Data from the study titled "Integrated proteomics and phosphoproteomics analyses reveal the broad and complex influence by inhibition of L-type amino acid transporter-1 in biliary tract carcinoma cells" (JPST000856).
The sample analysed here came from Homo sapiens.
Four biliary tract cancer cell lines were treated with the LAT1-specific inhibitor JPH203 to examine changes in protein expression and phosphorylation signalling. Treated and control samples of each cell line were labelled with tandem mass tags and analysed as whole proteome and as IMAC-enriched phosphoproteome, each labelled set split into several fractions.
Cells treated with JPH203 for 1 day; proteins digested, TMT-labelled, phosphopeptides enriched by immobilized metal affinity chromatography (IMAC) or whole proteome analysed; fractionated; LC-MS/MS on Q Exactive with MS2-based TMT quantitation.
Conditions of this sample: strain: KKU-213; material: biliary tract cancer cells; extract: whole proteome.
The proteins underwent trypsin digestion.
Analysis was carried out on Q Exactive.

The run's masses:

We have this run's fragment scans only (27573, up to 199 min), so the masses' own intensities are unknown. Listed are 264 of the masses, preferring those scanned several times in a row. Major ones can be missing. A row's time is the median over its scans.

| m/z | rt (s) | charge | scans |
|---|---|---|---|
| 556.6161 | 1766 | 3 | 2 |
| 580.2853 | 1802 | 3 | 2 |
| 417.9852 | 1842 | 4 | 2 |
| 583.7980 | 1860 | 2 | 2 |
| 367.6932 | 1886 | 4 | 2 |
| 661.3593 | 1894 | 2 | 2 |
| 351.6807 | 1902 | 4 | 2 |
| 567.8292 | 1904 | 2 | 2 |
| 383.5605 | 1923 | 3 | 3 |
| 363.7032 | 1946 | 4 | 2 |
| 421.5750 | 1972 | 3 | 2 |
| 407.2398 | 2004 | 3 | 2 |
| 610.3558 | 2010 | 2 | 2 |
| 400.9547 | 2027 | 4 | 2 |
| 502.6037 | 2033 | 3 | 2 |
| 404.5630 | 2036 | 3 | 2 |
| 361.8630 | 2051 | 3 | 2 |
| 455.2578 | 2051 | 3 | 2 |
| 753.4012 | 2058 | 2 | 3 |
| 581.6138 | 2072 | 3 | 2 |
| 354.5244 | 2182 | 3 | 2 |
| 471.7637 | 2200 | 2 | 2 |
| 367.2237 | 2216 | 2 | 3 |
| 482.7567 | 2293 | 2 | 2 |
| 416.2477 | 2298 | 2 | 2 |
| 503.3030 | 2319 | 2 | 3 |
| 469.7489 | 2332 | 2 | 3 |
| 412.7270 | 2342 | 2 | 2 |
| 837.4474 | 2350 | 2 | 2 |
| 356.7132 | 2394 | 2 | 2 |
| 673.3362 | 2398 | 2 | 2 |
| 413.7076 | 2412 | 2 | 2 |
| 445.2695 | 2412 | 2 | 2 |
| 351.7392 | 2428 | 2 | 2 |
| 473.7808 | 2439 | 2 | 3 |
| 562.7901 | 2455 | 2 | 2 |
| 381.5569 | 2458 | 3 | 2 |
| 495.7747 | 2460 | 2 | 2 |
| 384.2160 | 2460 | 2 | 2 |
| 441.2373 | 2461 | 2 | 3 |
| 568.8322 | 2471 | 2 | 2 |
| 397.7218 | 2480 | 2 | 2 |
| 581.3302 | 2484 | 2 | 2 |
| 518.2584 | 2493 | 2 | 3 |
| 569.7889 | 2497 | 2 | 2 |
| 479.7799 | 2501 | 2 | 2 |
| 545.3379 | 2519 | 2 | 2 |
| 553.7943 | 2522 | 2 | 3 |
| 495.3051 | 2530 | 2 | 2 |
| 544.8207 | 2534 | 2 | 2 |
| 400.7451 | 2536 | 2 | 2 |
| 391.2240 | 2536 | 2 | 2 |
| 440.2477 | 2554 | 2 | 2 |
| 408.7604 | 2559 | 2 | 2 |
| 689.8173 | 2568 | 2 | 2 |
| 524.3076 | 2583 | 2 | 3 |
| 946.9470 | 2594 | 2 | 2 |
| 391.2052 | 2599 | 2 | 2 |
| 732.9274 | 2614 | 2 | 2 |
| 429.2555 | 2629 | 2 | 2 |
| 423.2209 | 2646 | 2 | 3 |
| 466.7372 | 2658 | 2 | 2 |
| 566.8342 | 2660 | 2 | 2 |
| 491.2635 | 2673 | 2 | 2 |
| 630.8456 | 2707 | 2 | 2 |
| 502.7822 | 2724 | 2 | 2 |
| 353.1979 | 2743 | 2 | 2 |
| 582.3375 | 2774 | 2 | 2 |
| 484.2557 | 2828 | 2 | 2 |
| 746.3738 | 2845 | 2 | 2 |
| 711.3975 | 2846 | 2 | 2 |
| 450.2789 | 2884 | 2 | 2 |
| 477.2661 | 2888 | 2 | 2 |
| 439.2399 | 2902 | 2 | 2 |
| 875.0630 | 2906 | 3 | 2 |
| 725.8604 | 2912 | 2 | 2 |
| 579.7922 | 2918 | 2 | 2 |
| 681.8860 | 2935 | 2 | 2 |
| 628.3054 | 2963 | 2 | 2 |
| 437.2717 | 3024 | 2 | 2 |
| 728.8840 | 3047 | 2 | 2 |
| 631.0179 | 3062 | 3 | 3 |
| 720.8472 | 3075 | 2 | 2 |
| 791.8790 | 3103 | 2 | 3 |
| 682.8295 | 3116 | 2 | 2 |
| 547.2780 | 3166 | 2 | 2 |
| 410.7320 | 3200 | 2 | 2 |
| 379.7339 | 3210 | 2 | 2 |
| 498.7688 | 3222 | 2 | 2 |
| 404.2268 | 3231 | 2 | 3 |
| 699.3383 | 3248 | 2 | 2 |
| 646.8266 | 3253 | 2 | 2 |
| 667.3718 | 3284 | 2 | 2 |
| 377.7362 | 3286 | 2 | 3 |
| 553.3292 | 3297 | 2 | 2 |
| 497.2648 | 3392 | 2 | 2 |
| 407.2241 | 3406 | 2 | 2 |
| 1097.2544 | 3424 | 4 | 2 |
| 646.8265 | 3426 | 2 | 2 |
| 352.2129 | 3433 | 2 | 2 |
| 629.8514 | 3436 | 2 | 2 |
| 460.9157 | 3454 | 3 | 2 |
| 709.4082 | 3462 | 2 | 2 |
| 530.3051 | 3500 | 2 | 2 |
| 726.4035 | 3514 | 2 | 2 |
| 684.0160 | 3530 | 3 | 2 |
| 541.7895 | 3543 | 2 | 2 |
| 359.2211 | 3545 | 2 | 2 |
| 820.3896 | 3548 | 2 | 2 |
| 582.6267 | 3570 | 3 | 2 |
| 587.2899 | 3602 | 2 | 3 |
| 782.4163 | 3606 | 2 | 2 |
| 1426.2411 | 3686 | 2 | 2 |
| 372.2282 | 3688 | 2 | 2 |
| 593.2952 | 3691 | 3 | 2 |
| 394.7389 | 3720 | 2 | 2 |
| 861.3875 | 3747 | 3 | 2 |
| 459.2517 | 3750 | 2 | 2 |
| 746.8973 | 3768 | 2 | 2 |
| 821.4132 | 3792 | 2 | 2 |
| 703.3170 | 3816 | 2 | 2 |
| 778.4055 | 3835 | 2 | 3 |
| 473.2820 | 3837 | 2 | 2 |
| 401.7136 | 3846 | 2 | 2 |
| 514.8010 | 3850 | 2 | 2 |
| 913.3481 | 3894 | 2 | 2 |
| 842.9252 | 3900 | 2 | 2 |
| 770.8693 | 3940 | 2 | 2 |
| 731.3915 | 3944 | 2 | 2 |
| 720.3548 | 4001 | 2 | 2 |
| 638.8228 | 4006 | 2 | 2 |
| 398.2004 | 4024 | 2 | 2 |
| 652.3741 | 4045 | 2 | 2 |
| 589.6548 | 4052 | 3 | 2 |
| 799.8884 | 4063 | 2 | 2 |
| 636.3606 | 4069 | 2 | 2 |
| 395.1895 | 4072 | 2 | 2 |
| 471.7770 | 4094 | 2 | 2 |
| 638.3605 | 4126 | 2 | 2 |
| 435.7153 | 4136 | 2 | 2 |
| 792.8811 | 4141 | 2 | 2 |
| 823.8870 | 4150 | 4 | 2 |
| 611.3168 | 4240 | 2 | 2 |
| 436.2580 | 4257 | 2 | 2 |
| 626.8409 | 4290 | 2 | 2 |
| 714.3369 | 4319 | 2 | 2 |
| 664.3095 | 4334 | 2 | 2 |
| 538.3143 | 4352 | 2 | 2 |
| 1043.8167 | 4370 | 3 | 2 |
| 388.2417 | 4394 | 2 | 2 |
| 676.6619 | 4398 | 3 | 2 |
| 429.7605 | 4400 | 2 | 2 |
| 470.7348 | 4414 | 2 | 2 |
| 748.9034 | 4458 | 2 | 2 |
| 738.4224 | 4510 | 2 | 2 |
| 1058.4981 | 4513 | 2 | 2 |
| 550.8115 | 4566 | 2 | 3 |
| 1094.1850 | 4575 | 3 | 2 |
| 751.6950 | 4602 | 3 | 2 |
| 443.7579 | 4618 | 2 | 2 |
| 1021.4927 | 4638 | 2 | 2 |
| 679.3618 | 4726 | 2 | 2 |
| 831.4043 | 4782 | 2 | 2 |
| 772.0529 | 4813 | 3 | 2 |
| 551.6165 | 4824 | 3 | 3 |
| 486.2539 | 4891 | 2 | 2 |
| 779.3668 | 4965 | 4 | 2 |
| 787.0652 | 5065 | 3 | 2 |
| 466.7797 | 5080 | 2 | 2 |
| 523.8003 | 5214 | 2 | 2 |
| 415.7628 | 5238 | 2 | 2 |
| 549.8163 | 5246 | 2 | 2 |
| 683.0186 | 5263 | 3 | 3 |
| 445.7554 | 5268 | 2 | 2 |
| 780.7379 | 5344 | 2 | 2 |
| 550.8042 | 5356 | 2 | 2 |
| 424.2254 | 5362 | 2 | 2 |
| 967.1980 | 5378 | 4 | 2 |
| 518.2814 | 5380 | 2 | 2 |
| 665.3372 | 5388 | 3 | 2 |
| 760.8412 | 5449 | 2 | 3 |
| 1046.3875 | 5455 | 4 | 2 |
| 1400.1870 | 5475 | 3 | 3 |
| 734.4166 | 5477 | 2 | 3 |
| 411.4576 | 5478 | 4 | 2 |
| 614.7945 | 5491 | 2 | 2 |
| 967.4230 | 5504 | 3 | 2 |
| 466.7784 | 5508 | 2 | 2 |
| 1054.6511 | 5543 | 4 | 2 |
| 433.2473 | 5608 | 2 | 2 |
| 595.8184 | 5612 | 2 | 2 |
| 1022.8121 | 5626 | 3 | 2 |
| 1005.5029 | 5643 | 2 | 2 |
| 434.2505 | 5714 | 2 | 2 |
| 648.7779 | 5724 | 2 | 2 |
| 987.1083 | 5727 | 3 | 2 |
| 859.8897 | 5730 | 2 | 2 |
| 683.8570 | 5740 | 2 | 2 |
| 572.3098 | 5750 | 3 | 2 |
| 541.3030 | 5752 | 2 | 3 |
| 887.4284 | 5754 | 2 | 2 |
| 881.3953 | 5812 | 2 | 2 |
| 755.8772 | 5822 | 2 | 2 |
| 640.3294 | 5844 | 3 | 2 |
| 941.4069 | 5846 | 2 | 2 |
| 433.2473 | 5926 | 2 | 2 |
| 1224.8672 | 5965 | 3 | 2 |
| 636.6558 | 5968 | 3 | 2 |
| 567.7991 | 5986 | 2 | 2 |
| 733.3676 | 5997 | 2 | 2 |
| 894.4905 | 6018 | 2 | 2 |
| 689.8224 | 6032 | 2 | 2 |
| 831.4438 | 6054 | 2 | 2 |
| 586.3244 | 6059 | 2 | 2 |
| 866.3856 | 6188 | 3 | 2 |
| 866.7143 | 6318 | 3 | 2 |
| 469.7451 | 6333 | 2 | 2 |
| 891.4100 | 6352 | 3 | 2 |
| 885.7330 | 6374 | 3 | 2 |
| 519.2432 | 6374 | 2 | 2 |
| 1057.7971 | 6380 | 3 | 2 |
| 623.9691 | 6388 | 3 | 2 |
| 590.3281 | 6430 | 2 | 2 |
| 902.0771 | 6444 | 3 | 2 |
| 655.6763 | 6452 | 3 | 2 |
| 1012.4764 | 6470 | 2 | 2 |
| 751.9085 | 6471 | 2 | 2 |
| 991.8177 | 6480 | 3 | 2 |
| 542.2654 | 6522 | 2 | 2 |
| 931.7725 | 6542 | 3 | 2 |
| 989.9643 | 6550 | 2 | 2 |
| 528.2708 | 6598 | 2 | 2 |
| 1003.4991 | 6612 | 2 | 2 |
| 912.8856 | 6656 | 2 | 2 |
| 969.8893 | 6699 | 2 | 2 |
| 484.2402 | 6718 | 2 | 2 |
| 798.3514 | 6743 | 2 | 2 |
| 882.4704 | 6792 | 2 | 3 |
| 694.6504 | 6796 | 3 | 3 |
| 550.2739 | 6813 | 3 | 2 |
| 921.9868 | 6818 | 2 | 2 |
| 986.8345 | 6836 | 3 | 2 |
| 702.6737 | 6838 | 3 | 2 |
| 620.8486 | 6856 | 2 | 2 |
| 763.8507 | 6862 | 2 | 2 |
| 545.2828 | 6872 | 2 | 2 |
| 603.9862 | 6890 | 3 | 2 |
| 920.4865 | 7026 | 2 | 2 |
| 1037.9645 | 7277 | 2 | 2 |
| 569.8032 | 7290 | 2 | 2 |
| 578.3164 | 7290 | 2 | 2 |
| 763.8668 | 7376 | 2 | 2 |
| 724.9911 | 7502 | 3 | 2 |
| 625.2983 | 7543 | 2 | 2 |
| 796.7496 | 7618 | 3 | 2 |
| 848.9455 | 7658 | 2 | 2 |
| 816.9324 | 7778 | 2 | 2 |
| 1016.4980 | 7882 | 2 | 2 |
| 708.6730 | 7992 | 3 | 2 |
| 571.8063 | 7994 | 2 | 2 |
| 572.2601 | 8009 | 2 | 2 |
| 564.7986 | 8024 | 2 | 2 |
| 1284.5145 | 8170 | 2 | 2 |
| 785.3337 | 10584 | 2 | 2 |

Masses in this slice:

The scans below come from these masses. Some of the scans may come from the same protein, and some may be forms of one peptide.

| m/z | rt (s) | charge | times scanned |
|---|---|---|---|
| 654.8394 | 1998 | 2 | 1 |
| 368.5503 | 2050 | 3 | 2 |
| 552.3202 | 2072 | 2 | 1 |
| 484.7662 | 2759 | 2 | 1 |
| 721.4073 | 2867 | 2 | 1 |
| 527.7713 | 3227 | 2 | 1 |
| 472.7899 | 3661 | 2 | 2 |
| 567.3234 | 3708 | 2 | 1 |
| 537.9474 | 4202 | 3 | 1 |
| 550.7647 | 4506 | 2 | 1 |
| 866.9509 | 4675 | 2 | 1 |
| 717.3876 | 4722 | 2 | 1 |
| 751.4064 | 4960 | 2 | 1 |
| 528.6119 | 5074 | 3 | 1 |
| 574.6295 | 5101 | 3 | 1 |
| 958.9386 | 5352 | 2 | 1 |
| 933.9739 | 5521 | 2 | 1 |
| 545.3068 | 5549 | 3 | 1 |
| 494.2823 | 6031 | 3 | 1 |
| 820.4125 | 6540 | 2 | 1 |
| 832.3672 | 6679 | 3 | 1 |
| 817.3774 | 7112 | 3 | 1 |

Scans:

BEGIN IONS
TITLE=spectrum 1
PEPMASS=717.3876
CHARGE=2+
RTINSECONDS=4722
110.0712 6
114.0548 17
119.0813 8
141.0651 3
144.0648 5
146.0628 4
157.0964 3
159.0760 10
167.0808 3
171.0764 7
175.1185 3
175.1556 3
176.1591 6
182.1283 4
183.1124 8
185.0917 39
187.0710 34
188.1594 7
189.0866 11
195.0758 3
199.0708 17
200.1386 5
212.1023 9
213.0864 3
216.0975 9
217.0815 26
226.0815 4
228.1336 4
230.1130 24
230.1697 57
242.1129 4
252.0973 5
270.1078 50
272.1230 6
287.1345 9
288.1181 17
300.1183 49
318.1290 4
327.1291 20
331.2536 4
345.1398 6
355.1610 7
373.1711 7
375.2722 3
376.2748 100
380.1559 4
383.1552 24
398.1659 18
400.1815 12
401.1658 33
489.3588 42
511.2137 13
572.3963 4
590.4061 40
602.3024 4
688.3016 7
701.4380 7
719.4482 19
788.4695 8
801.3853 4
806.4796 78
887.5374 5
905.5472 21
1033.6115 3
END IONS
Peptide matches:
- [Acetyl]-AADTQVSETLK[TMT6plex] (prob. 99%)
Source protein: Stalled ribosome sensor GCN1 (GCN1, Q92616)
Identified fragments:
376.2748 → y1
489.3588 → y2
590.4061 → y3
719.4482 → y4
806.4796 → y5
905.5472 → y6
1033.6115 → y7
114.0548 → b1
185.0917 → b2
300.1183 → b3
401.1658 → b4
572.3963 → y3-H2O
701.4380 → y4-H2O
788.4695 → y5-H2O
887.5374 → y6-H2O
167.0808 → b2-H2O
383.1552 → b4-H2O
511.2137 → b5-H2O
157.0964 → a2
272.1230 → a3
373.1711 → a4
159.0760 → int AD-CO
187.0710 → int AD
189.0866 → int DT-CO
199.0708 → int DT-H2O
200.1386 → int QV-CO
212.1023 → int TQ-H2O
217.0815 → int DT
228.1336 → int QV
230.1130 → int TQ
270.1078 → int ADT-H2O
288.1181 → int ADT
318.1290 → int SET
327.1291 → int DTQ-H2O
345.1398 → int DTQ
230.1697 → cleaved tag

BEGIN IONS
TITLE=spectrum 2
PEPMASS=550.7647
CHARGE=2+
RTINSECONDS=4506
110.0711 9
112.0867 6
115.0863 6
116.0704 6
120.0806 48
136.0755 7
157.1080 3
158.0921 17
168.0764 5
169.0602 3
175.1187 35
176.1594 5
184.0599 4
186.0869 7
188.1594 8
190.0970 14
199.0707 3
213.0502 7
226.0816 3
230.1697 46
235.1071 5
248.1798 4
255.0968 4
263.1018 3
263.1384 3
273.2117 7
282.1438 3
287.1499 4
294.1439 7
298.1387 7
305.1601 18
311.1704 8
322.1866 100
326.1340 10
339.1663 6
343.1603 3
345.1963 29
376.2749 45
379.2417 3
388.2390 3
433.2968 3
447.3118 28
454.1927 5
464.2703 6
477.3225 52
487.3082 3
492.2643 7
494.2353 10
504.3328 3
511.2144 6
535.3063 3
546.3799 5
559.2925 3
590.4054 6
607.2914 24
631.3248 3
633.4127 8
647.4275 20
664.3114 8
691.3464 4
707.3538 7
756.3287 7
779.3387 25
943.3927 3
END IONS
Peptide matches:
- [TMT6plex]-DFN[Deamidated]GDFR (prob. 99%)
Source protein: Protein transport protein Sec23B (SEC23B, Q15437)
Identified fragments:
175.1187 → y1
322.1866 → y2
494.2353 → y4
756.3287 → y6
345.1963 → b1
492.2643 → b2
607.2914 → b3
664.3114 → b4
779.3387 → b5
157.1080 → y1-H2O
158.0921 → y1-NH3
305.1601 → y2-NH3
464.2703 → a2
235.1071 → int FN[Deamidated]-CO
263.1018 → int FN[Deamidated]
112.0867 → Imm-R-NH3
120.0806 → Imm-F
230.1697 → cleaved tag

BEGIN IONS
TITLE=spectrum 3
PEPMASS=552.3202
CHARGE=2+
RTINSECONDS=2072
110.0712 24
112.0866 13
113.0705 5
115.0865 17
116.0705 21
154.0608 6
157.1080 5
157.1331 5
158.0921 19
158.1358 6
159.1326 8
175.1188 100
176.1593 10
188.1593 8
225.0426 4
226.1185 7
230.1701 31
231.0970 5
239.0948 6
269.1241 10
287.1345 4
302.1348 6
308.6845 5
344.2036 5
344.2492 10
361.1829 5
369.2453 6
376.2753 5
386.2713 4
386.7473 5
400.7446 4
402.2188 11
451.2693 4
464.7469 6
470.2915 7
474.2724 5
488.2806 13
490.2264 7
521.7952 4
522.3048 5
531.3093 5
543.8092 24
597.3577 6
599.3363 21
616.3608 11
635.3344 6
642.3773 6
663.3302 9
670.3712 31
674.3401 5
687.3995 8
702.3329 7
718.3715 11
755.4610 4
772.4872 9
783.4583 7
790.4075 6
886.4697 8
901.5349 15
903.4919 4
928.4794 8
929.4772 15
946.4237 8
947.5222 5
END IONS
Peptide matches:
- [TMT6plex]-RTEALER (prob. 80%)
- [TMT6plex]-RTEAIER (prob. 10%)
These differ only by I and L, which have the same mass.
Source protein: Tight junction-associated protein 1 (TJAP1, Q5JTD0) (or a close relative)
Identified fragments under the best match:
175.1188 → y1
488.2806 → y4
718.3715 → y6
386.2713 → b1
616.3608 → b3
687.3995 → b4
344.2036 → b4²⁺
400.7446 → b5²⁺
157.1080 → y1-H2O
158.0921 → y1-NH3
287.1345 → y2-NH3
470.2915 → b2-NH3
599.3363 → b3-NH3
670.3712 → b4-NH3
783.4583 → b5-NH3
543.8092 → p-NH3²⁺
231.0970 → int TE
302.1348 → int TEA
112.0866 → Imm-R-NH3
230.1701 → cleaved tag

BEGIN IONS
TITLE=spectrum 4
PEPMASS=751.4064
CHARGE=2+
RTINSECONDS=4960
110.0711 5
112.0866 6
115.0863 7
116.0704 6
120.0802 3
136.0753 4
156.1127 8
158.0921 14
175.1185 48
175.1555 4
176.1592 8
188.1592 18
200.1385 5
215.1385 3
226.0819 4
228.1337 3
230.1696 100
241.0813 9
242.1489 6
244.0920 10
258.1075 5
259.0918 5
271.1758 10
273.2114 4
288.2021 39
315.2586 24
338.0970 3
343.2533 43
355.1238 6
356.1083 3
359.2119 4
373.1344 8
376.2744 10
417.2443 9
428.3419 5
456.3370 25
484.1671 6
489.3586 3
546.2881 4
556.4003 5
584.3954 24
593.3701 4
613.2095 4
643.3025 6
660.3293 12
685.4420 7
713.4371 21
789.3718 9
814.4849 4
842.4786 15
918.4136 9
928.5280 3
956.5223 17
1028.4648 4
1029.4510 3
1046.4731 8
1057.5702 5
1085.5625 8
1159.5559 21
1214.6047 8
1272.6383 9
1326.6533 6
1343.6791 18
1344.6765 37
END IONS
Peptide matches:
- [TMT6plex]-LLQEENEELR (prob. 99%)
Source protein: Tight junction-associated protein 1 (TJAP1, Q5JTD0)
Identified fragments:
175.1185 → y1
288.2021 → y2
417.2443 → y3
546.2881 → y4
660.3293 → y5
789.3718 → y6
918.4136 → y7
1046.4731 → y8
1159.5559 → y9
343.2533 → b1
456.3370 → b2
584.3954 → b3
713.4371 → b4
842.4786 → b5
956.5223 → b6
1085.5625 → b7
1214.6047 → b8
158.0921 → y1-NH3
271.1758 → y2-NH3
643.3025 → y5-NH3
1028.4648 → y8-H2O
1029.4510 → y8-NH3
315.2586 → a1
428.3419 → a2
556.4003 → a3
685.4420 → a4
814.4849 → a5
928.5280 → a6
1057.5702 → a7
226.0819 → int EN-H2O
241.0813 → int EE-H2O
242.1489 → int LQ
244.0920 → int EN
258.1075 → int QE
259.0918 → int EE
355.1238 → int EEN-H2O
373.1344 → int EEN
112.0866 → Imm-R-NH3
230.1696 → cleaved tag

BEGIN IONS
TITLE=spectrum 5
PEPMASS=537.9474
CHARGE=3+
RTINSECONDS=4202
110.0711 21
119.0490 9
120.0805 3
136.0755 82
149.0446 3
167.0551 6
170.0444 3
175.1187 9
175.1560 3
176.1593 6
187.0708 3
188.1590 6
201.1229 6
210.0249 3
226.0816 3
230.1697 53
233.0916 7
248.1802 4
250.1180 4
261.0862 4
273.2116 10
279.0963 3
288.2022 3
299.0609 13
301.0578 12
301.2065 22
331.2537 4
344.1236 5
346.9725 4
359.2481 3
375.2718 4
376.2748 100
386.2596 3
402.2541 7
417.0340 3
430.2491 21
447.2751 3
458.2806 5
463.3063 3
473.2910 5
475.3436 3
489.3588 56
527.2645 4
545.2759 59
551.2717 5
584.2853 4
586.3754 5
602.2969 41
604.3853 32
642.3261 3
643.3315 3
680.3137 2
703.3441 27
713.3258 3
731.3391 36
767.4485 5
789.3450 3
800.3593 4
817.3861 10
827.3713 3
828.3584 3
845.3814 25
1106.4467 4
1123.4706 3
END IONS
Peptide matches:
- [TMT6plex]-AEDGENYDIK[TMT6plex] (prob. 99%)
Source protein: Tubulin-specific chaperone A (TBCA, O75347)
Identified fragments:
376.2748 → y1
489.3588 → y2
604.3853 → y3
767.4485 → y4
301.2065 → b1
430.2491 → b2
545.2759 → b3
602.2969 → b4
731.3391 → b5
845.3814 → b6
1123.4706 → b8
359.2481 → y1-NH3
586.3754 → y3-H2O
527.2645 → b3-H2O
584.2853 → b4-H2O
713.3258 → b5-H2O
827.3713 → b6-H2O
828.3584 → b6-NH3
1106.4467 → b8-NH3
273.2116 → a1
402.2541 → a2
703.3441 → a5
817.3861 → a6
187.0708 → int GE
279.0963 → int YD
136.0755 → Imm-Y
230.1697 → cleaved tag

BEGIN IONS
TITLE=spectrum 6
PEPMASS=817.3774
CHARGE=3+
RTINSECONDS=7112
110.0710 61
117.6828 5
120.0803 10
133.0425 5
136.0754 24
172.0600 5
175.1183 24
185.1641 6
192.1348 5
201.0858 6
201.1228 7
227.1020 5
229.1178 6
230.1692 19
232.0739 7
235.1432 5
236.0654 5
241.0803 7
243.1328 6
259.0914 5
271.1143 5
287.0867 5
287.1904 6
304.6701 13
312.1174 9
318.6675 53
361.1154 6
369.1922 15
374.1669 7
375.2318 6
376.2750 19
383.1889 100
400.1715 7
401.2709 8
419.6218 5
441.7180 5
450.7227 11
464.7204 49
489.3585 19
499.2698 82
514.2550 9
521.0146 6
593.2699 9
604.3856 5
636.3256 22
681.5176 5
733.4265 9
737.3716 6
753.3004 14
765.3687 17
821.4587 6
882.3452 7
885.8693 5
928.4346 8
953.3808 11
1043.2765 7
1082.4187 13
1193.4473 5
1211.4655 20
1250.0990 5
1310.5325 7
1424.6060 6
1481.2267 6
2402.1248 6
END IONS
Peptide matches:
- [TMT6plex]-GPDHEYVLVEEAEC[Carbamidomethyl]AMSER (prob. 99%)
Source protein: tRNA-splicing endonuclease subunit Sen2 (TSEN2, Q8NCE0)
Identified fragments:
175.1183 → y1
593.2699 → y5
753.3004 → y6
882.3452 → y7
953.3808 → y8
1082.4187 → y9
1211.4655 → y10
1310.5325 → y11
287.1904 → b1
499.2698 → b3
636.3256 → b4
318.6675 → b4²⁺
765.3687 → b5
383.1889 → b5²⁺
928.4346 → b6
464.7204 → b6²⁺
514.2550 → b7²⁺
374.1669 → y3-NH3
1193.4473 → y10-H2O
737.3716 → a5
201.0858 → int EA
201.1228 → int VE-CO
229.1178 → int VE
232.0739 → int C[Carbamidomethyl]A
241.0803 → int EE-H2O
259.0914 → int EE
361.1154 → int AEC[Carbamidomethyl]
110.0710 → Imm-H
133.0425 → Imm-C(cam)
136.0754 → Imm-Y
230.1692 → cleaved tag

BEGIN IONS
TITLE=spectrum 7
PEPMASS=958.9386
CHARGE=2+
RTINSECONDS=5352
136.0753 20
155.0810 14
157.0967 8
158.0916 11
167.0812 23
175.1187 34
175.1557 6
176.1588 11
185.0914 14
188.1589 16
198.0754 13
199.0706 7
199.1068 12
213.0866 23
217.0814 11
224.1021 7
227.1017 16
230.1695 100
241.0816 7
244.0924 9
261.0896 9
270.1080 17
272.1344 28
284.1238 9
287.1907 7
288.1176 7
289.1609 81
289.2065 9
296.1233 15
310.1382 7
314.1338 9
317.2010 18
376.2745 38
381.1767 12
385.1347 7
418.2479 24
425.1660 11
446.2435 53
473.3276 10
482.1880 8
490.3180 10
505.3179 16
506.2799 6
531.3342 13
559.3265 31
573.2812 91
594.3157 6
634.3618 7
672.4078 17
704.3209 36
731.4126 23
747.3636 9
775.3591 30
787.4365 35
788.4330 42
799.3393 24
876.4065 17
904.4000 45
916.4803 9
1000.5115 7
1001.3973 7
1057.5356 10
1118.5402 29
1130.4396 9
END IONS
Peptide matches:
- [TMT6plex]-SEILDESDMYTDNR (prob. 99%)
Source protein: Metal transporter CNNM4 (CNNM4, Q6P4Q7)
Identified fragments:
175.1187 → y1
289.1609 → y2
799.3393 → y6
1001.3973 → y8
1130.4396 → y9
317.2010 → b1
446.2435 → b2
559.3265 → b3
672.4078 → b4
787.4365 → b5
916.4803 → b6
1118.5402 → b8
158.0916 → y1-NH3
272.1344 → y2-NH3
289.2065 → a1
418.2479 → a2
531.3342 → a3
136.0753 → Imm-Y
230.1695 → cleaved tag
Likely co-fragmented peptide: [TMT6plex]-GGGGDMAEPSEAGDAPPDDGPPGELGPDGPDGPEEK[TMT6plex], charge 4, m/z 958.69; its peaks: y1 376.2745, y2 505.3179, b5 573.2812, y3 634.3618, b6 704.3209, y4 731.4126, b7 775.3591, y5 788.4330, b8 904.4000, y7 1000.5115, y8 1057.5356

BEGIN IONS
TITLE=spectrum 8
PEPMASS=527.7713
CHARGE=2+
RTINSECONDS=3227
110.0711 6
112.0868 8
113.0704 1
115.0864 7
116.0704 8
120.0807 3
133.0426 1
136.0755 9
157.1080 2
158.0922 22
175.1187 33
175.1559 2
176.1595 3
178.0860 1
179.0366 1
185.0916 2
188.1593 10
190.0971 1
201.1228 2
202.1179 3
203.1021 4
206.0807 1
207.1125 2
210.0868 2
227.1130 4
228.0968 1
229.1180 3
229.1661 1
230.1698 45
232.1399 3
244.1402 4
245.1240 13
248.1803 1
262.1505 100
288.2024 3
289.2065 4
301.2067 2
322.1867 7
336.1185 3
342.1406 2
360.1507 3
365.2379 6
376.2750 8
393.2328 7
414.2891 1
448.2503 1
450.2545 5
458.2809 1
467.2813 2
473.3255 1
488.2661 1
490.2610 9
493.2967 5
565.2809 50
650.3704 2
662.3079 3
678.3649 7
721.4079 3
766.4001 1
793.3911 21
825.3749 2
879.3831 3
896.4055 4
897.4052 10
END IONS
Peptide matches:
- [TMT6plex]-YGDLDSR (prob. 99%)
Source protein: Phosphatidate cytidylyltransferase 1 (CDS1, Q92903)
Identified fragments:
175.1187 → y1
262.1505 → y2
490.2610 → y4
662.3079 → y6
393.2328 → b1
450.2545 → b2
565.2809 → b3
678.3649 → b4
793.3911 → b5
157.1080 → y1-H2O
158.0922 → y1-NH3
244.1402 → y2-H2O
245.1240 → y2-NH3
360.1507 → y3-NH3
365.2379 → a1
650.3704 → a4
201.1228 → int DL-CO
229.1180 → int DL
112.0868 → Imm-R-NH3
136.0755 → Imm-Y
230.1698 → cleaved tag

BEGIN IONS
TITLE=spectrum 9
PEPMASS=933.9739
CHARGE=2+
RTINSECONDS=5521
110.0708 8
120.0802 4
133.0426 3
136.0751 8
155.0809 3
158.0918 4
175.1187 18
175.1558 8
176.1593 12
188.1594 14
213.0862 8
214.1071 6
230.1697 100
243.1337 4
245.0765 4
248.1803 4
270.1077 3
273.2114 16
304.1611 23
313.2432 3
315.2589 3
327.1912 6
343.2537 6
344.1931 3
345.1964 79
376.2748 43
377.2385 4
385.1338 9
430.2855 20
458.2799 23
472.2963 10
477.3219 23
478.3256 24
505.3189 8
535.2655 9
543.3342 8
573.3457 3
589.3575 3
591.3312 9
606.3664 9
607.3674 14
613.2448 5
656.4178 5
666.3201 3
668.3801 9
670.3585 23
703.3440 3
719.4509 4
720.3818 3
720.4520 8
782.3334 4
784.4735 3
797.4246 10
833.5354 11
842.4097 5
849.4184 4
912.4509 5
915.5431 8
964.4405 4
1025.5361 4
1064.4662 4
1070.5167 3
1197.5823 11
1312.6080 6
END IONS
Peptide matches:
- [TMT6plex]-DLPN[Deamidated]GDIDEYEK[TMT6plex] (prob. 99%)
Source protein: ATP-dependent RNA helicase DDX50 (DDX50, Q9BQ39)
Identified fragments:
376.2748 → y1
505.3189 → y2
668.3801 → y3
797.4246 → y4
912.4509 → y5
1025.5361 → y6
1197.5823 → y8
1312.6080 → y9
345.1964 → b1
458.2799 → b2
670.3585 → b4
842.4097 → b6
1070.5167 → b8
430.2855 → a2
270.1077 → int PN[Deamidated]G
385.1338 → int PN[Deamidated]GD
613.2448 → int PN[Deamidated]GDID
136.0751 → Imm-Y
230.1697 → cleaved tag

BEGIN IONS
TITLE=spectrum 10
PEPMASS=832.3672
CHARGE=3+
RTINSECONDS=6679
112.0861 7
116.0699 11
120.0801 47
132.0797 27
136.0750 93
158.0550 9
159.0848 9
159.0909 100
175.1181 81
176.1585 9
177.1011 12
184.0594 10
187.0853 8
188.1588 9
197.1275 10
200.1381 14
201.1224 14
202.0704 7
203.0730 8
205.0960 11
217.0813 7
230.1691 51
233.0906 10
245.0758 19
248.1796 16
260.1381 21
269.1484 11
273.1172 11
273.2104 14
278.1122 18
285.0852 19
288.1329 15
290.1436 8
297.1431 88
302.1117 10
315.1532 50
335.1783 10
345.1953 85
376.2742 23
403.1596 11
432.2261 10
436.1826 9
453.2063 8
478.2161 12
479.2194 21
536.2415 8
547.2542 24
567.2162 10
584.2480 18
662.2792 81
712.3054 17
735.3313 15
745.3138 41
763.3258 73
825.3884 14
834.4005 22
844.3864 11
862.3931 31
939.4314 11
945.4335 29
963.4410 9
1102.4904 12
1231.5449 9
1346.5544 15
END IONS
Peptide matches:
- [TMT6plex]-N[Deamidated]SDDTVTWDEYNIQMYDR (prob. 99%)
Source protein: Reticulocalbin-2 (RCN2, Q14257)
Identified fragments:
175.1181 → y1
290.1436 → y2
453.2063 → y3
584.2480 → y4
712.3054 → y5
825.3884 → y6
939.4314 → y7
1102.4904 → y8
1231.5449 → y9
1346.5544 → y10
345.1953 → b1
432.2261 → b2
547.2542 → b3
662.2792 → b4
763.3258 → b5
862.3931 → b6
963.4410 → b7
273.1172 → y2-NH3
436.1826 → y3-NH3
567.2162 → y4-NH3
745.3138 → b5-H2O
844.3864 → b6-H2O
945.4335 → b7-H2O
735.3313 → a5
834.4005 → a6
201.1224 → int TV
217.0813 → int DT
245.0758 → int DE
260.1381 → int TW-CO
278.1122 → int YN
288.1329 → int TW
302.1117 → int WD
403.1596 → int TWD
112.0861 → Imm-R-NH3
136.0750 → Imm-Y
159.0909 → Imm-W
230.1691 → cleaved tag

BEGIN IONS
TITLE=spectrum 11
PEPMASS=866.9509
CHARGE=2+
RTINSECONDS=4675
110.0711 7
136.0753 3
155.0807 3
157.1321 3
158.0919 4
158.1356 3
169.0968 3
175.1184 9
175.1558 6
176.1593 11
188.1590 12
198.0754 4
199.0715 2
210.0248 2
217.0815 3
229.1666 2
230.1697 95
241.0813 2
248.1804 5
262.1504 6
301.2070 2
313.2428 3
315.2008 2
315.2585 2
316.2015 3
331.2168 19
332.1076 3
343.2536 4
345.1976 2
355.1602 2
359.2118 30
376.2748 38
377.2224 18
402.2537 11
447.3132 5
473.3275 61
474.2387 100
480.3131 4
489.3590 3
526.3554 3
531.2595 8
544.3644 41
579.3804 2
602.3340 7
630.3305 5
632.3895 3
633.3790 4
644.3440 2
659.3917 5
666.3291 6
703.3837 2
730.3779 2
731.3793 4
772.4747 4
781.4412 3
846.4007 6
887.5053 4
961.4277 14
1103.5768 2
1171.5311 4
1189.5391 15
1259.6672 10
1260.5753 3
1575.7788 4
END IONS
Peptide matches:
- [TMT6plex]-EN[Deamidated]GVTDDLDAPK[TMT6plex] (prob. 99%)
Source protein: ATP-dependent RNA helicase DDX50 (DDX50, Q9BQ39)
Identified fragments:
376.2748 → y1
473.3275 → y2
544.3644 → y3
659.3917 → y4
772.4747 → y5
887.5053 → y6
1103.5768 → y8
1259.6672 → y10
359.2118 → b1
474.2387 → b2
531.2595 → b3
630.3305 → b4
731.3793 → b5
846.4007 → b6
961.4277 → b7
1189.5391 → b9
1260.5753 → b10
526.3554 → y3-H2O
1171.5311 → b9-H2O
331.2168 → a1
602.3340 → a4
703.3837 → a5
169.0968 → int AP
199.0715 → int TD-H2O
217.0815 → int TD
332.1076 → int TDD
230.1697 → cleaved tag

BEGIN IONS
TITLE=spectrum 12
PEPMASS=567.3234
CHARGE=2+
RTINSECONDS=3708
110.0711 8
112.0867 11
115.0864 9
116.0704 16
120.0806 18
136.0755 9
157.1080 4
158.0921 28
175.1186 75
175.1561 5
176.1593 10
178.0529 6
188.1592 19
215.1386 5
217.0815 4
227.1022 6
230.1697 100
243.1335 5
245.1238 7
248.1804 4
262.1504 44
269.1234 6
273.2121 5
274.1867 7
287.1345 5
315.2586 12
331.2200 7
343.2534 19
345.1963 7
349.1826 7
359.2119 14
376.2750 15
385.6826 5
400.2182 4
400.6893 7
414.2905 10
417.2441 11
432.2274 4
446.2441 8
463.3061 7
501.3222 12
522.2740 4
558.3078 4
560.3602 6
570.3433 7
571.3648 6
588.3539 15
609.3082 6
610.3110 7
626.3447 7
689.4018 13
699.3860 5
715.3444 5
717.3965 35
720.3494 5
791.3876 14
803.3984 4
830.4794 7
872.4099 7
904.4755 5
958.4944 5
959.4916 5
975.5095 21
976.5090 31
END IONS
Peptide matches:
- [TMT6plex]-LASSELER (prob. 99%)
Source protein: Transcription factor JunB (JUNB, P17275)
Identified fragments:
175.1186 → y1
417.2441 → y3
720.3494 → y6
791.3876 → y7
343.2534 → b1
414.2905 → b2
501.3222 → b3
588.3539 → b4
717.3965 → b5
830.4794 → b6
157.1080 → y1-H2O
158.0921 → y1-NH3
287.1345 → y2-NH3
400.2182 → y3-NH3
570.3433 → b4-H2O
699.3860 → b5-H2O
315.2586 → a1
560.3602 → a4
689.4018 → a5
112.0867 → Imm-R-NH3
230.1697 → cleaved tag

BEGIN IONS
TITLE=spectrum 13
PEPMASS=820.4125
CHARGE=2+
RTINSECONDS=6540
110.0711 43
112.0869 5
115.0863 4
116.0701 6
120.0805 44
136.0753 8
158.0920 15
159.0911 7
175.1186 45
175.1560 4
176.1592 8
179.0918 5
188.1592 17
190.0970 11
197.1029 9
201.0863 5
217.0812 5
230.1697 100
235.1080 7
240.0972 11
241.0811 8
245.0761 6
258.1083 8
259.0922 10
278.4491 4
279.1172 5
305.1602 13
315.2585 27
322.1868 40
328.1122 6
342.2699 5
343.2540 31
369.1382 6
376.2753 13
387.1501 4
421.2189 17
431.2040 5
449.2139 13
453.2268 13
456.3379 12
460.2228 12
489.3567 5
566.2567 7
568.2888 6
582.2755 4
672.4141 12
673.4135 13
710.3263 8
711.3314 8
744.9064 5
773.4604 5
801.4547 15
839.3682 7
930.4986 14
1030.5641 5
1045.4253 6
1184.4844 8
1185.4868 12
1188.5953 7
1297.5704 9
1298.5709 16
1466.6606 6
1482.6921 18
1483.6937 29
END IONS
Peptide matches:
- [TMT6plex]-ILSEEEQEMFR (prob. 99%)
Source protein: Serine/threonine-protein kinase N2 (PKN2, Q16513)
Identified fragments:
175.1186 → y1
322.1868 → y2
453.2268 → y3
582.2755 → y4
710.3263 → y5
839.3682 → y6
1184.4844 → y9
1297.5704 → y10
343.2540 → b1
456.3379 → b2
672.4141 → b4
801.4547 → b5
930.4986 → b6
158.0920 → y1-NH3
305.1602 → y2-NH3
315.2585 → a1
773.4604 → a5
369.1382 → int EEQ-H2O
387.1501 → int EEQ
112.0869 → Imm-R-NH3
120.0805 → Imm-F
230.1697 → cleaved tag

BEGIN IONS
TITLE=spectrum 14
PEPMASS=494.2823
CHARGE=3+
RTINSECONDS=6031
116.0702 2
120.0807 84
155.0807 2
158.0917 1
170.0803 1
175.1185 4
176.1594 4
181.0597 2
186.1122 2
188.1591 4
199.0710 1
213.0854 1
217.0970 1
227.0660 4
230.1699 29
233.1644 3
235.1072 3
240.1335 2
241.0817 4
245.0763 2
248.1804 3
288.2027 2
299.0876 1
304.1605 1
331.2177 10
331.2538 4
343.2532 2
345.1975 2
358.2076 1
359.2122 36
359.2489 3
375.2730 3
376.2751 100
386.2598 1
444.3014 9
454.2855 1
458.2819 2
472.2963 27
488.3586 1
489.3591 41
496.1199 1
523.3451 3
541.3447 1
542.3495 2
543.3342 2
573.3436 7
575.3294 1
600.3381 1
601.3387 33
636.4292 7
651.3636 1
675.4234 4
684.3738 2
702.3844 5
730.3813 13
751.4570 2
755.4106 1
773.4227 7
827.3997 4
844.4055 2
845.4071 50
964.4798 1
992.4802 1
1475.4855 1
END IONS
Peptide matches:
- [TMT6plex]-ELEEDFIK[TMT6plex] (prob. 99%)
Source protein: Coactosin-like protein (COTL1, Q14019)
Identified fragments:
376.2751 → y1
489.3591 → y2
636.4292 → y3
751.4570 → y4
359.2122 → b1
472.2963 → b2
601.3387 → b3
730.3813 → b4
845.4071 → b5
992.4802 → b6
359.2489 → y1-NH3
454.2855 → b2-H2O
827.3997 → b5-H2O
331.2177 → a1
444.3014 → a2
573.3436 → a3
702.3844 → a4
964.4798 → a6
227.0660 → int ED-H2O
245.0763 → int ED
120.0807 → Imm-F
230.1699 → cleaved tag

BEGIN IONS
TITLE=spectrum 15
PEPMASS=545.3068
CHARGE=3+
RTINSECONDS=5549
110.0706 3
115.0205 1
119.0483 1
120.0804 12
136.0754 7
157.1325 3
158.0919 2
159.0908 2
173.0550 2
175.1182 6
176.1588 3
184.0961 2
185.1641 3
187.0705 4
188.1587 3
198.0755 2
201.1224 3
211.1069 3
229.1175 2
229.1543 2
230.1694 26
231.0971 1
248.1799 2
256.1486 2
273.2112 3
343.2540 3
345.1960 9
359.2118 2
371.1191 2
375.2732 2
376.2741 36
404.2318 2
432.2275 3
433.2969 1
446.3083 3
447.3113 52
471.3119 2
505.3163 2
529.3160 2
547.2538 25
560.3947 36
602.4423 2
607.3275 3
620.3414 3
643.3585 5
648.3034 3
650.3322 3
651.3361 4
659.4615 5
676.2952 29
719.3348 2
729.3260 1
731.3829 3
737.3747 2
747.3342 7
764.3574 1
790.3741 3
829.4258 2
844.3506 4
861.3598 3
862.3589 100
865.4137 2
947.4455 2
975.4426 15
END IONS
Peptide matches:
- [TMT6plex]-DSDEADLVLAK[TMT6plex] (prob. 99%)
Source protein: Chromobox protein homolog 3 (CBX3, Q13185)
Identified fragments:
376.2741 → y1
447.3113 → y2
560.3947 → y3
659.4615 → y4
345.1960 → b1
432.2275 → b2
547.2538 → b3
676.2952 → b4
747.3342 → b5
862.3589 → b6
975.4426 → b7
729.3260 → b5-H2O
844.3506 → b6-H2O
404.2318 → a2
648.3034 → a4
719.3348 → a5
947.4455 → a7
187.0705 → int AD
201.1224 → int DL-CO
229.1175 → int DL
230.1694 → cleaved tag

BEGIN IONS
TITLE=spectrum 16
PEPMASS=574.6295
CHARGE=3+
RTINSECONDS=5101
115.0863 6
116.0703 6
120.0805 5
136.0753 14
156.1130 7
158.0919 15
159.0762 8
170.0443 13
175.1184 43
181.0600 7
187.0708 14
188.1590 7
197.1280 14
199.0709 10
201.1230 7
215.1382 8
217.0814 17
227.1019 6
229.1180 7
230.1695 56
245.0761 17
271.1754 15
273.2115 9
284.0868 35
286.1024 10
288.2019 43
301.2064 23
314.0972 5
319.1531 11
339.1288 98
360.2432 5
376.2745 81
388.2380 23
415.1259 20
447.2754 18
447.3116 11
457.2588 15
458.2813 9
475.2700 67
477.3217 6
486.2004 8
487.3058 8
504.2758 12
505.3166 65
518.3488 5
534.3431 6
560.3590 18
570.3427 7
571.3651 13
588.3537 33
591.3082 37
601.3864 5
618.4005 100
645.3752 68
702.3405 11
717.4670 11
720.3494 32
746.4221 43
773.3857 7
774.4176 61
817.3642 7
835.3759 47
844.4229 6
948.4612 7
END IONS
Peptide matches:
- [TMT6plex]-ASSLGEIDESSELR (prob. 99%)
Source protein: Serine/threonine-protein kinase N2 (PKN2, Q16513)
Identified fragments:
175.1184 → y1
288.2019 → y2
504.2758 → y4
591.3082 → y5
720.3494 → y6
835.3759 → y7
948.4612 → y8
301.2064 → b1
388.2380 → b2
475.2700 → b3
588.3537 → b4
645.3752 → b5
774.4176 → b6
158.0919 → y1-NH3
271.1754 → y2-NH3
702.3405 → y6-H2O
817.3642 → y7-H2O
457.2588 → b3-H2O
570.3427 → b4-H2O
273.2115 → a1
360.2432 → a2
447.2754 → a3
560.3590 → a4
746.4221 → a6
159.0762 → int GE-CO
187.0708 → int GE
199.0709 → int ES-H2O
201.1230 → int SL
217.0814 → int ES
229.1180 → int ID
245.0761 → int DE
230.1695 → cleaved tag

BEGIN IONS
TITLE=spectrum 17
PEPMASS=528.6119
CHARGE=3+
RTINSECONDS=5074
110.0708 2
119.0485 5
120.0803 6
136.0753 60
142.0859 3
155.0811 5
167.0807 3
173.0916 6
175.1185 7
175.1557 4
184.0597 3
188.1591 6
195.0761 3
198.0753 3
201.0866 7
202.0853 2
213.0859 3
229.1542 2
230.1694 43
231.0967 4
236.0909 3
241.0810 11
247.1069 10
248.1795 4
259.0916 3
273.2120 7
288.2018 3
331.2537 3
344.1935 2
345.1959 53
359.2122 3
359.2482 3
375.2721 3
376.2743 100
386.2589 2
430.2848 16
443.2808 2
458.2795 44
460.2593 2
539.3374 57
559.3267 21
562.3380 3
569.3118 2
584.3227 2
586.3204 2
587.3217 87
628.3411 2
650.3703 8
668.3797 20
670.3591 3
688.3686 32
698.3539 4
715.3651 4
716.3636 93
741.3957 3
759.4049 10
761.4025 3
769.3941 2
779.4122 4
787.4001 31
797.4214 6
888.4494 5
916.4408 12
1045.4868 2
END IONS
Peptide matches:
- [TMT6plex]-DLEEAEEYK[TMT6plex] (prob. 99%)
Source protein: Tubulin-specific chaperone A (TBCA, O75347)
Identified fragments:
376.2743 → y1
539.3374 → y2
668.3797 → y3
797.4214 → y4
345.1959 → b1
458.2795 → b2
587.3217 → b3
716.3636 → b4
787.4001 → b5
916.4408 → b6
1045.4868 → b7
359.2482 → y1-NH3
650.3703 → y3-H2O
779.4122 → y4-H2O
569.3118 → b3-H2O
698.3539 → b4-H2O
769.3941 → b5-H2O
430.2848 → a2
559.3267 → a3
688.3686 → a4
759.4049 → a5
888.4494 → a6
173.0916 → int EA-CO
201.0866 → int EA
231.0967 → int EE-CO
241.0810 → int EE-H2O
259.0916 → int EE
136.0753 → Imm-Y
230.1694 → cleaved tag

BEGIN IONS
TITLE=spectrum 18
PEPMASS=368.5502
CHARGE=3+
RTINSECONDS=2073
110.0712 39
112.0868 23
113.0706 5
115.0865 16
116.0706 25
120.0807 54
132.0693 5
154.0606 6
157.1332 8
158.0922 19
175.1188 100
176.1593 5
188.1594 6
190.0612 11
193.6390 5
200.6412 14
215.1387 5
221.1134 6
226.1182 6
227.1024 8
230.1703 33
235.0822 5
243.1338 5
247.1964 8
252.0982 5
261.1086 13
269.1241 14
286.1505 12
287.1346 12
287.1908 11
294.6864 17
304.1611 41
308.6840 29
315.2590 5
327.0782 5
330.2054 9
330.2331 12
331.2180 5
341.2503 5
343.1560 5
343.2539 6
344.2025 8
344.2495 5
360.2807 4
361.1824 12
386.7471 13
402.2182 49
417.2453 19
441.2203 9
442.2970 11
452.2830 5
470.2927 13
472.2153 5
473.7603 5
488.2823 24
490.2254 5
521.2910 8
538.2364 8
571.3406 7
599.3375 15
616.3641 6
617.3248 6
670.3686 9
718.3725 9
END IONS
Peptide matches:
- [TMT6plex]-RTEALER (prob. 85%)
- [TMT6plex]-RTEAIER (prob. 10%)
These differ only by I and L, which have the same mass.
Source protein: Tight junction-associated protein 1 (TJAP1, Q5JTD0) (or a close relative)
Identified fragments under the best match:
175.1188 → y1
304.1611 → y2
417.2453 → y3
488.2823 → y4
617.3248 → y5
718.3725 → y6
193.6390 → b1²⁺
616.3641 → b3
308.6840 → b3²⁺
344.2025 → b4²⁺
158.0922 → y1-NH3
286.1505 → y2-H2O
287.1346 → y2-NH3
470.2927 → b2-NH3
599.3375 → b3-NH3
670.3686 → b4-NH3
112.0868 → Imm-R-NH3
230.1703 → cleaved tag

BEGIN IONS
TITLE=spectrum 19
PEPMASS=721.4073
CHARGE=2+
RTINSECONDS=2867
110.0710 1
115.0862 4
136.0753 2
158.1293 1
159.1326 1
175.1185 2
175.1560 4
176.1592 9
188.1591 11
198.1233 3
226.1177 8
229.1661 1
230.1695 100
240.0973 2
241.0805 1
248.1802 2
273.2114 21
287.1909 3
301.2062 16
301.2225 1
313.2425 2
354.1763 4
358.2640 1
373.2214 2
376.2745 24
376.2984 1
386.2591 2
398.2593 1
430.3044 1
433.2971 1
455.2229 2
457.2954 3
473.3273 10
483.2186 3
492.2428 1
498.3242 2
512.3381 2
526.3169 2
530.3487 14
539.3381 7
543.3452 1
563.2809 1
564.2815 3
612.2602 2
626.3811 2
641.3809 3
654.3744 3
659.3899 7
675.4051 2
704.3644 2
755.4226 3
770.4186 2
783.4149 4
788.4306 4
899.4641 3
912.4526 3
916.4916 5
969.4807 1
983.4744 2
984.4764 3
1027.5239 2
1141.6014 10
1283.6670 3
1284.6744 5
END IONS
Peptide matches:
- [TMT6plex]-APQQEEGPK[TMT6plex] (prob. 99%)
Source protein: General transcription factor IIF subunit 1 (GTF2F1, P35269)
Identified fragments:
376.2745 → y1
473.3273 → y2
530.3487 → y3
659.3899 → y4
788.4306 → y5
916.4916 → y6
1141.6014 → y8
301.2062 → b1
398.2593 → b2
526.3169 → b3
654.3744 → b4
783.4149 → b5
912.4526 → b6
969.4807 → b7
358.2640 → y1-H2O
512.3381 → y3-H2O
641.3809 → y4-H2O
770.4186 → y5-H2O
899.4641 → y6-NH3
1027.5239 → y7-NH3
273.2114 → a1
498.3242 → a3
626.3811 → a4
755.4226 → a5
354.1763 → int PQQ
483.2186 → int PQQE
612.2602 → int PQQEE
230.1695 → cleaved tag

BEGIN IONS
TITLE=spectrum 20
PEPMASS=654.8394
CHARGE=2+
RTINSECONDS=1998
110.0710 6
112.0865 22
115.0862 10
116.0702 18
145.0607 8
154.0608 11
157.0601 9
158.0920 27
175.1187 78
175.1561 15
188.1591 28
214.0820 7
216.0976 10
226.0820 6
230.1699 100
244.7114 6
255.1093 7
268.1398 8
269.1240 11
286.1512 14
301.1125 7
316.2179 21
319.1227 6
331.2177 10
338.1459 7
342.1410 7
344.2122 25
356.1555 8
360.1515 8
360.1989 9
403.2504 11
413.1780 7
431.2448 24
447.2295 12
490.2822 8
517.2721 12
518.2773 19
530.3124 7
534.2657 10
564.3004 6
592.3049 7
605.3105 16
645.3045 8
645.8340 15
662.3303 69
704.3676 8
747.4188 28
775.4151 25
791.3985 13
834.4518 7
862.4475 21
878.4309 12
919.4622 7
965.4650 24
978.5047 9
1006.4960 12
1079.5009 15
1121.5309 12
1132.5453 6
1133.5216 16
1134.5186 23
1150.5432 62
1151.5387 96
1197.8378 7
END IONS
Peptide matches:
- [TMT6plex]-NSSSGISGSQR (prob. 99%)
Source protein: Serine protease HTRA2, mitochondrial (HTRA2, O43464)
Identified fragments:
175.1187 → y1
447.2295 → y4
534.2657 → y5
704.3676 → y7
791.3985 → y8
878.4309 → y9
965.4650 → y10
344.2122 → b1
431.2448 → b2
518.2773 → b3
605.3105 → b4
662.3303 → b5
775.4151 → b6
862.4475 → b7
919.4622 → b8
1006.4960 → b9
158.0920 → y1-NH3
286.1512 → y2-NH3
645.3045 → b5-NH3
316.2179 → a1
403.2504 → a2
490.2822 → a3
747.4188 → a6
834.4518 → a7
978.5047 → a9
645.8340 → p-H2O²⁺
145.0607 → int SG
216.0976 → int SQ
319.1227 → int SSSG
360.1515 → int SGSQ
112.0865 → Imm-R-NH3
230.1699 → cleaved tag

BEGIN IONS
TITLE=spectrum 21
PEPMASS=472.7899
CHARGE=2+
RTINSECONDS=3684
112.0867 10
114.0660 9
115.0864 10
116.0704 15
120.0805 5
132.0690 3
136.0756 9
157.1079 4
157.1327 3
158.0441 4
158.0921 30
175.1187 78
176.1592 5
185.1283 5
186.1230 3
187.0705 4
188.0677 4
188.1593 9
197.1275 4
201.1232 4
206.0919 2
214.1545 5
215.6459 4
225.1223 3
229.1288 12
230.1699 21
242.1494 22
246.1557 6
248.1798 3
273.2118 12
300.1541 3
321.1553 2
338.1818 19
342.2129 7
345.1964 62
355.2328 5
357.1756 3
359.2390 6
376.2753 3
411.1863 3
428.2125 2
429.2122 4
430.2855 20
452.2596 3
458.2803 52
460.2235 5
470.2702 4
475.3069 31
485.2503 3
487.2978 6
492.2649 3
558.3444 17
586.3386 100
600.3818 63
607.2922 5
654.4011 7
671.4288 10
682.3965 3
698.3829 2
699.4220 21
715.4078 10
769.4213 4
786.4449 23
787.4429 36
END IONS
Peptide matches:
- [TMT6plex]-DIGAIAR (prob. 50%)
- [TMT6plex]-DLGALAR (prob. 50%)
These differ only by I and L, which have the same mass.
Source protein: C-X-C chemokine receptor type 3 (CXCR3, P49682) (or a close relative)
Identified fragments under the best match:
175.1187 → y1
246.1557 → y2
359.2390 → y3
487.2978 → y5
600.3818 → y6
345.1964 → b1
458.2803 → b2
586.3386 → b4
699.4220 → b5
157.1079 → y1-H2O
158.0921 → y1-NH3
229.1288 → y2-NH3
342.2129 → y3-NH3
470.2702 → y5-NH3
558.3444 → a4
671.4288 → a5
157.1327 → int AI-CO
185.1283 → int AI
242.1494 → int IGA
355.2328 → int IGAI
112.0867 → Imm-R-NH3
230.1699 → cleaved tag

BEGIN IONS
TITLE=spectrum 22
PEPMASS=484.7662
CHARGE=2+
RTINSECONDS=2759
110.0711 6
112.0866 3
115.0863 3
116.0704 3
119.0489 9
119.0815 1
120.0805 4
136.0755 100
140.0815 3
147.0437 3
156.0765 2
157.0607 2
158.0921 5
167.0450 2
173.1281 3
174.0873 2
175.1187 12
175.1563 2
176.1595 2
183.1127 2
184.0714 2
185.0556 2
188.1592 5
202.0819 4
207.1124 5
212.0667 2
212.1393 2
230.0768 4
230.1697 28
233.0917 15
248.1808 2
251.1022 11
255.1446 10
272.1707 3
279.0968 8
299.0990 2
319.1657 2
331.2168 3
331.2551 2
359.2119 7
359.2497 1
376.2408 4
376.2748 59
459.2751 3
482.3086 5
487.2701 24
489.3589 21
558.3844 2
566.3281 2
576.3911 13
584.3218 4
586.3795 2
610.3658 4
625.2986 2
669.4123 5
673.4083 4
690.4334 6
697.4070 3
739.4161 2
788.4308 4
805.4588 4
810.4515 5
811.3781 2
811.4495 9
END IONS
Peptide matches: not identified

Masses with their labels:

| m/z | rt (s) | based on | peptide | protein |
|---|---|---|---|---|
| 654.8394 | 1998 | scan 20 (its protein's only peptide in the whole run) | [TMT6plex]-NSSSGISGSQR | HTRA2 (rests on one peptide) |
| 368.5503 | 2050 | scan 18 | [TMT6plex]-RTEALER | TJAP1 (or a close relative) |
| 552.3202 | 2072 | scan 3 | [TMT6plex]-RTEALER (I or L uncertain) | TJAP1 (or a close relative) |
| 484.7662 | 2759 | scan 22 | no label | - |
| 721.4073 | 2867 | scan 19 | [TMT6plex]-APQQEEGPK[TMT6plex] | GTF2F1 |
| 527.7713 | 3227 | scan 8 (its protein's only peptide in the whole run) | [TMT6plex]-YGDLDSR | CDS1 (rests on one peptide) |
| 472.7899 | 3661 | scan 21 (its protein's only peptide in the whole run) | [TMT6plex]-DIGAIAR (I or L uncertain) | CXCR3 (or a close relative) (rests on one peptide) |
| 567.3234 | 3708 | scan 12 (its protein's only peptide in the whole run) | [TMT6plex]-LASSELER | JUNB (rests on one peptide) |
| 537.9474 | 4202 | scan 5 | [TMT6plex]-AEDGENYDIK[TMT6plex] | TBCA |
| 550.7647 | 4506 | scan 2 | [TMT6plex]-DFN[Deamidated]GDFR | SEC23B |
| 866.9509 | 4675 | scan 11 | [TMT6plex]-EN[Deamidated]GVTDDLDAPK[TMT6plex] | DDX50 |
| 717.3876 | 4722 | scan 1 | [Acetyl]-AADTQVSETLK[TMT6plex] | GCN1 |
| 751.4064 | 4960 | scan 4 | [TMT6plex]-LLQEENEELR | TJAP1 |
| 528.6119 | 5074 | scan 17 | [TMT6plex]-DLEEAEEYK[TMT6plex] | TBCA |
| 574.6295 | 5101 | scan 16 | [TMT6plex]-ASSLGEIDESSELR | PKN2 |
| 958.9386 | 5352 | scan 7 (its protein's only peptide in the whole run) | [TMT6plex]-SEILDESDMYTDNR | CNNM4 (rests on one peptide) |
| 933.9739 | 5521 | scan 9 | [TMT6plex]-DLPN[Deamidated]GDIDEYEK[TMT6plex] | DDX50 |
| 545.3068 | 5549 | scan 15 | [TMT6plex]-DSDEADLVLAK[TMT6plex] | CBX3 |
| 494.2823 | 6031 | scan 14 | [TMT6plex]-ELEEDFIK[TMT6plex] | COTL1 |
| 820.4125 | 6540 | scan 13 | [TMT6plex]-ILSEEEQEMFR | PKN2 |
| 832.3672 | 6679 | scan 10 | [TMT6plex]-N[Deamidated]SDDTVTWDEYNIQMYDR | RCN2 |
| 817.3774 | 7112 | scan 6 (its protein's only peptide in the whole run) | [TMT6plex]-GPDHEYVLVEEAEC[Carbamidomethyl]AMSER | TSEN2 (rests on one peptide) |

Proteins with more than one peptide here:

- Scans 3, 4 and 18: 2 peptides of Tight junction-associated protein 1 (TJAP1, Q5JTD0). These scans cover residues 44-53 and 62-68 of its 557 residues. 1 of the peptides could also come from a close relative.
- Scans 5 and 17: 2 peptides of Tubulin-specific chaperone A (TBCA, O75347). These scans cover residues 42-51 and 87-95 of its 108 residues.
- Scans 9 and 11: 2 peptides of ATP-dependent RNA helicase DDX50 (DDX50, Q9BQ39). These scans cover residues 49-60 and 95-106 of its 737 residues.
- Scans 13 and 16: 2 peptides of Serine/threonine-protein kinase N2 (PKN2, Q16513). These scans cover residues 581-594 and 965-975 of its 984 residues.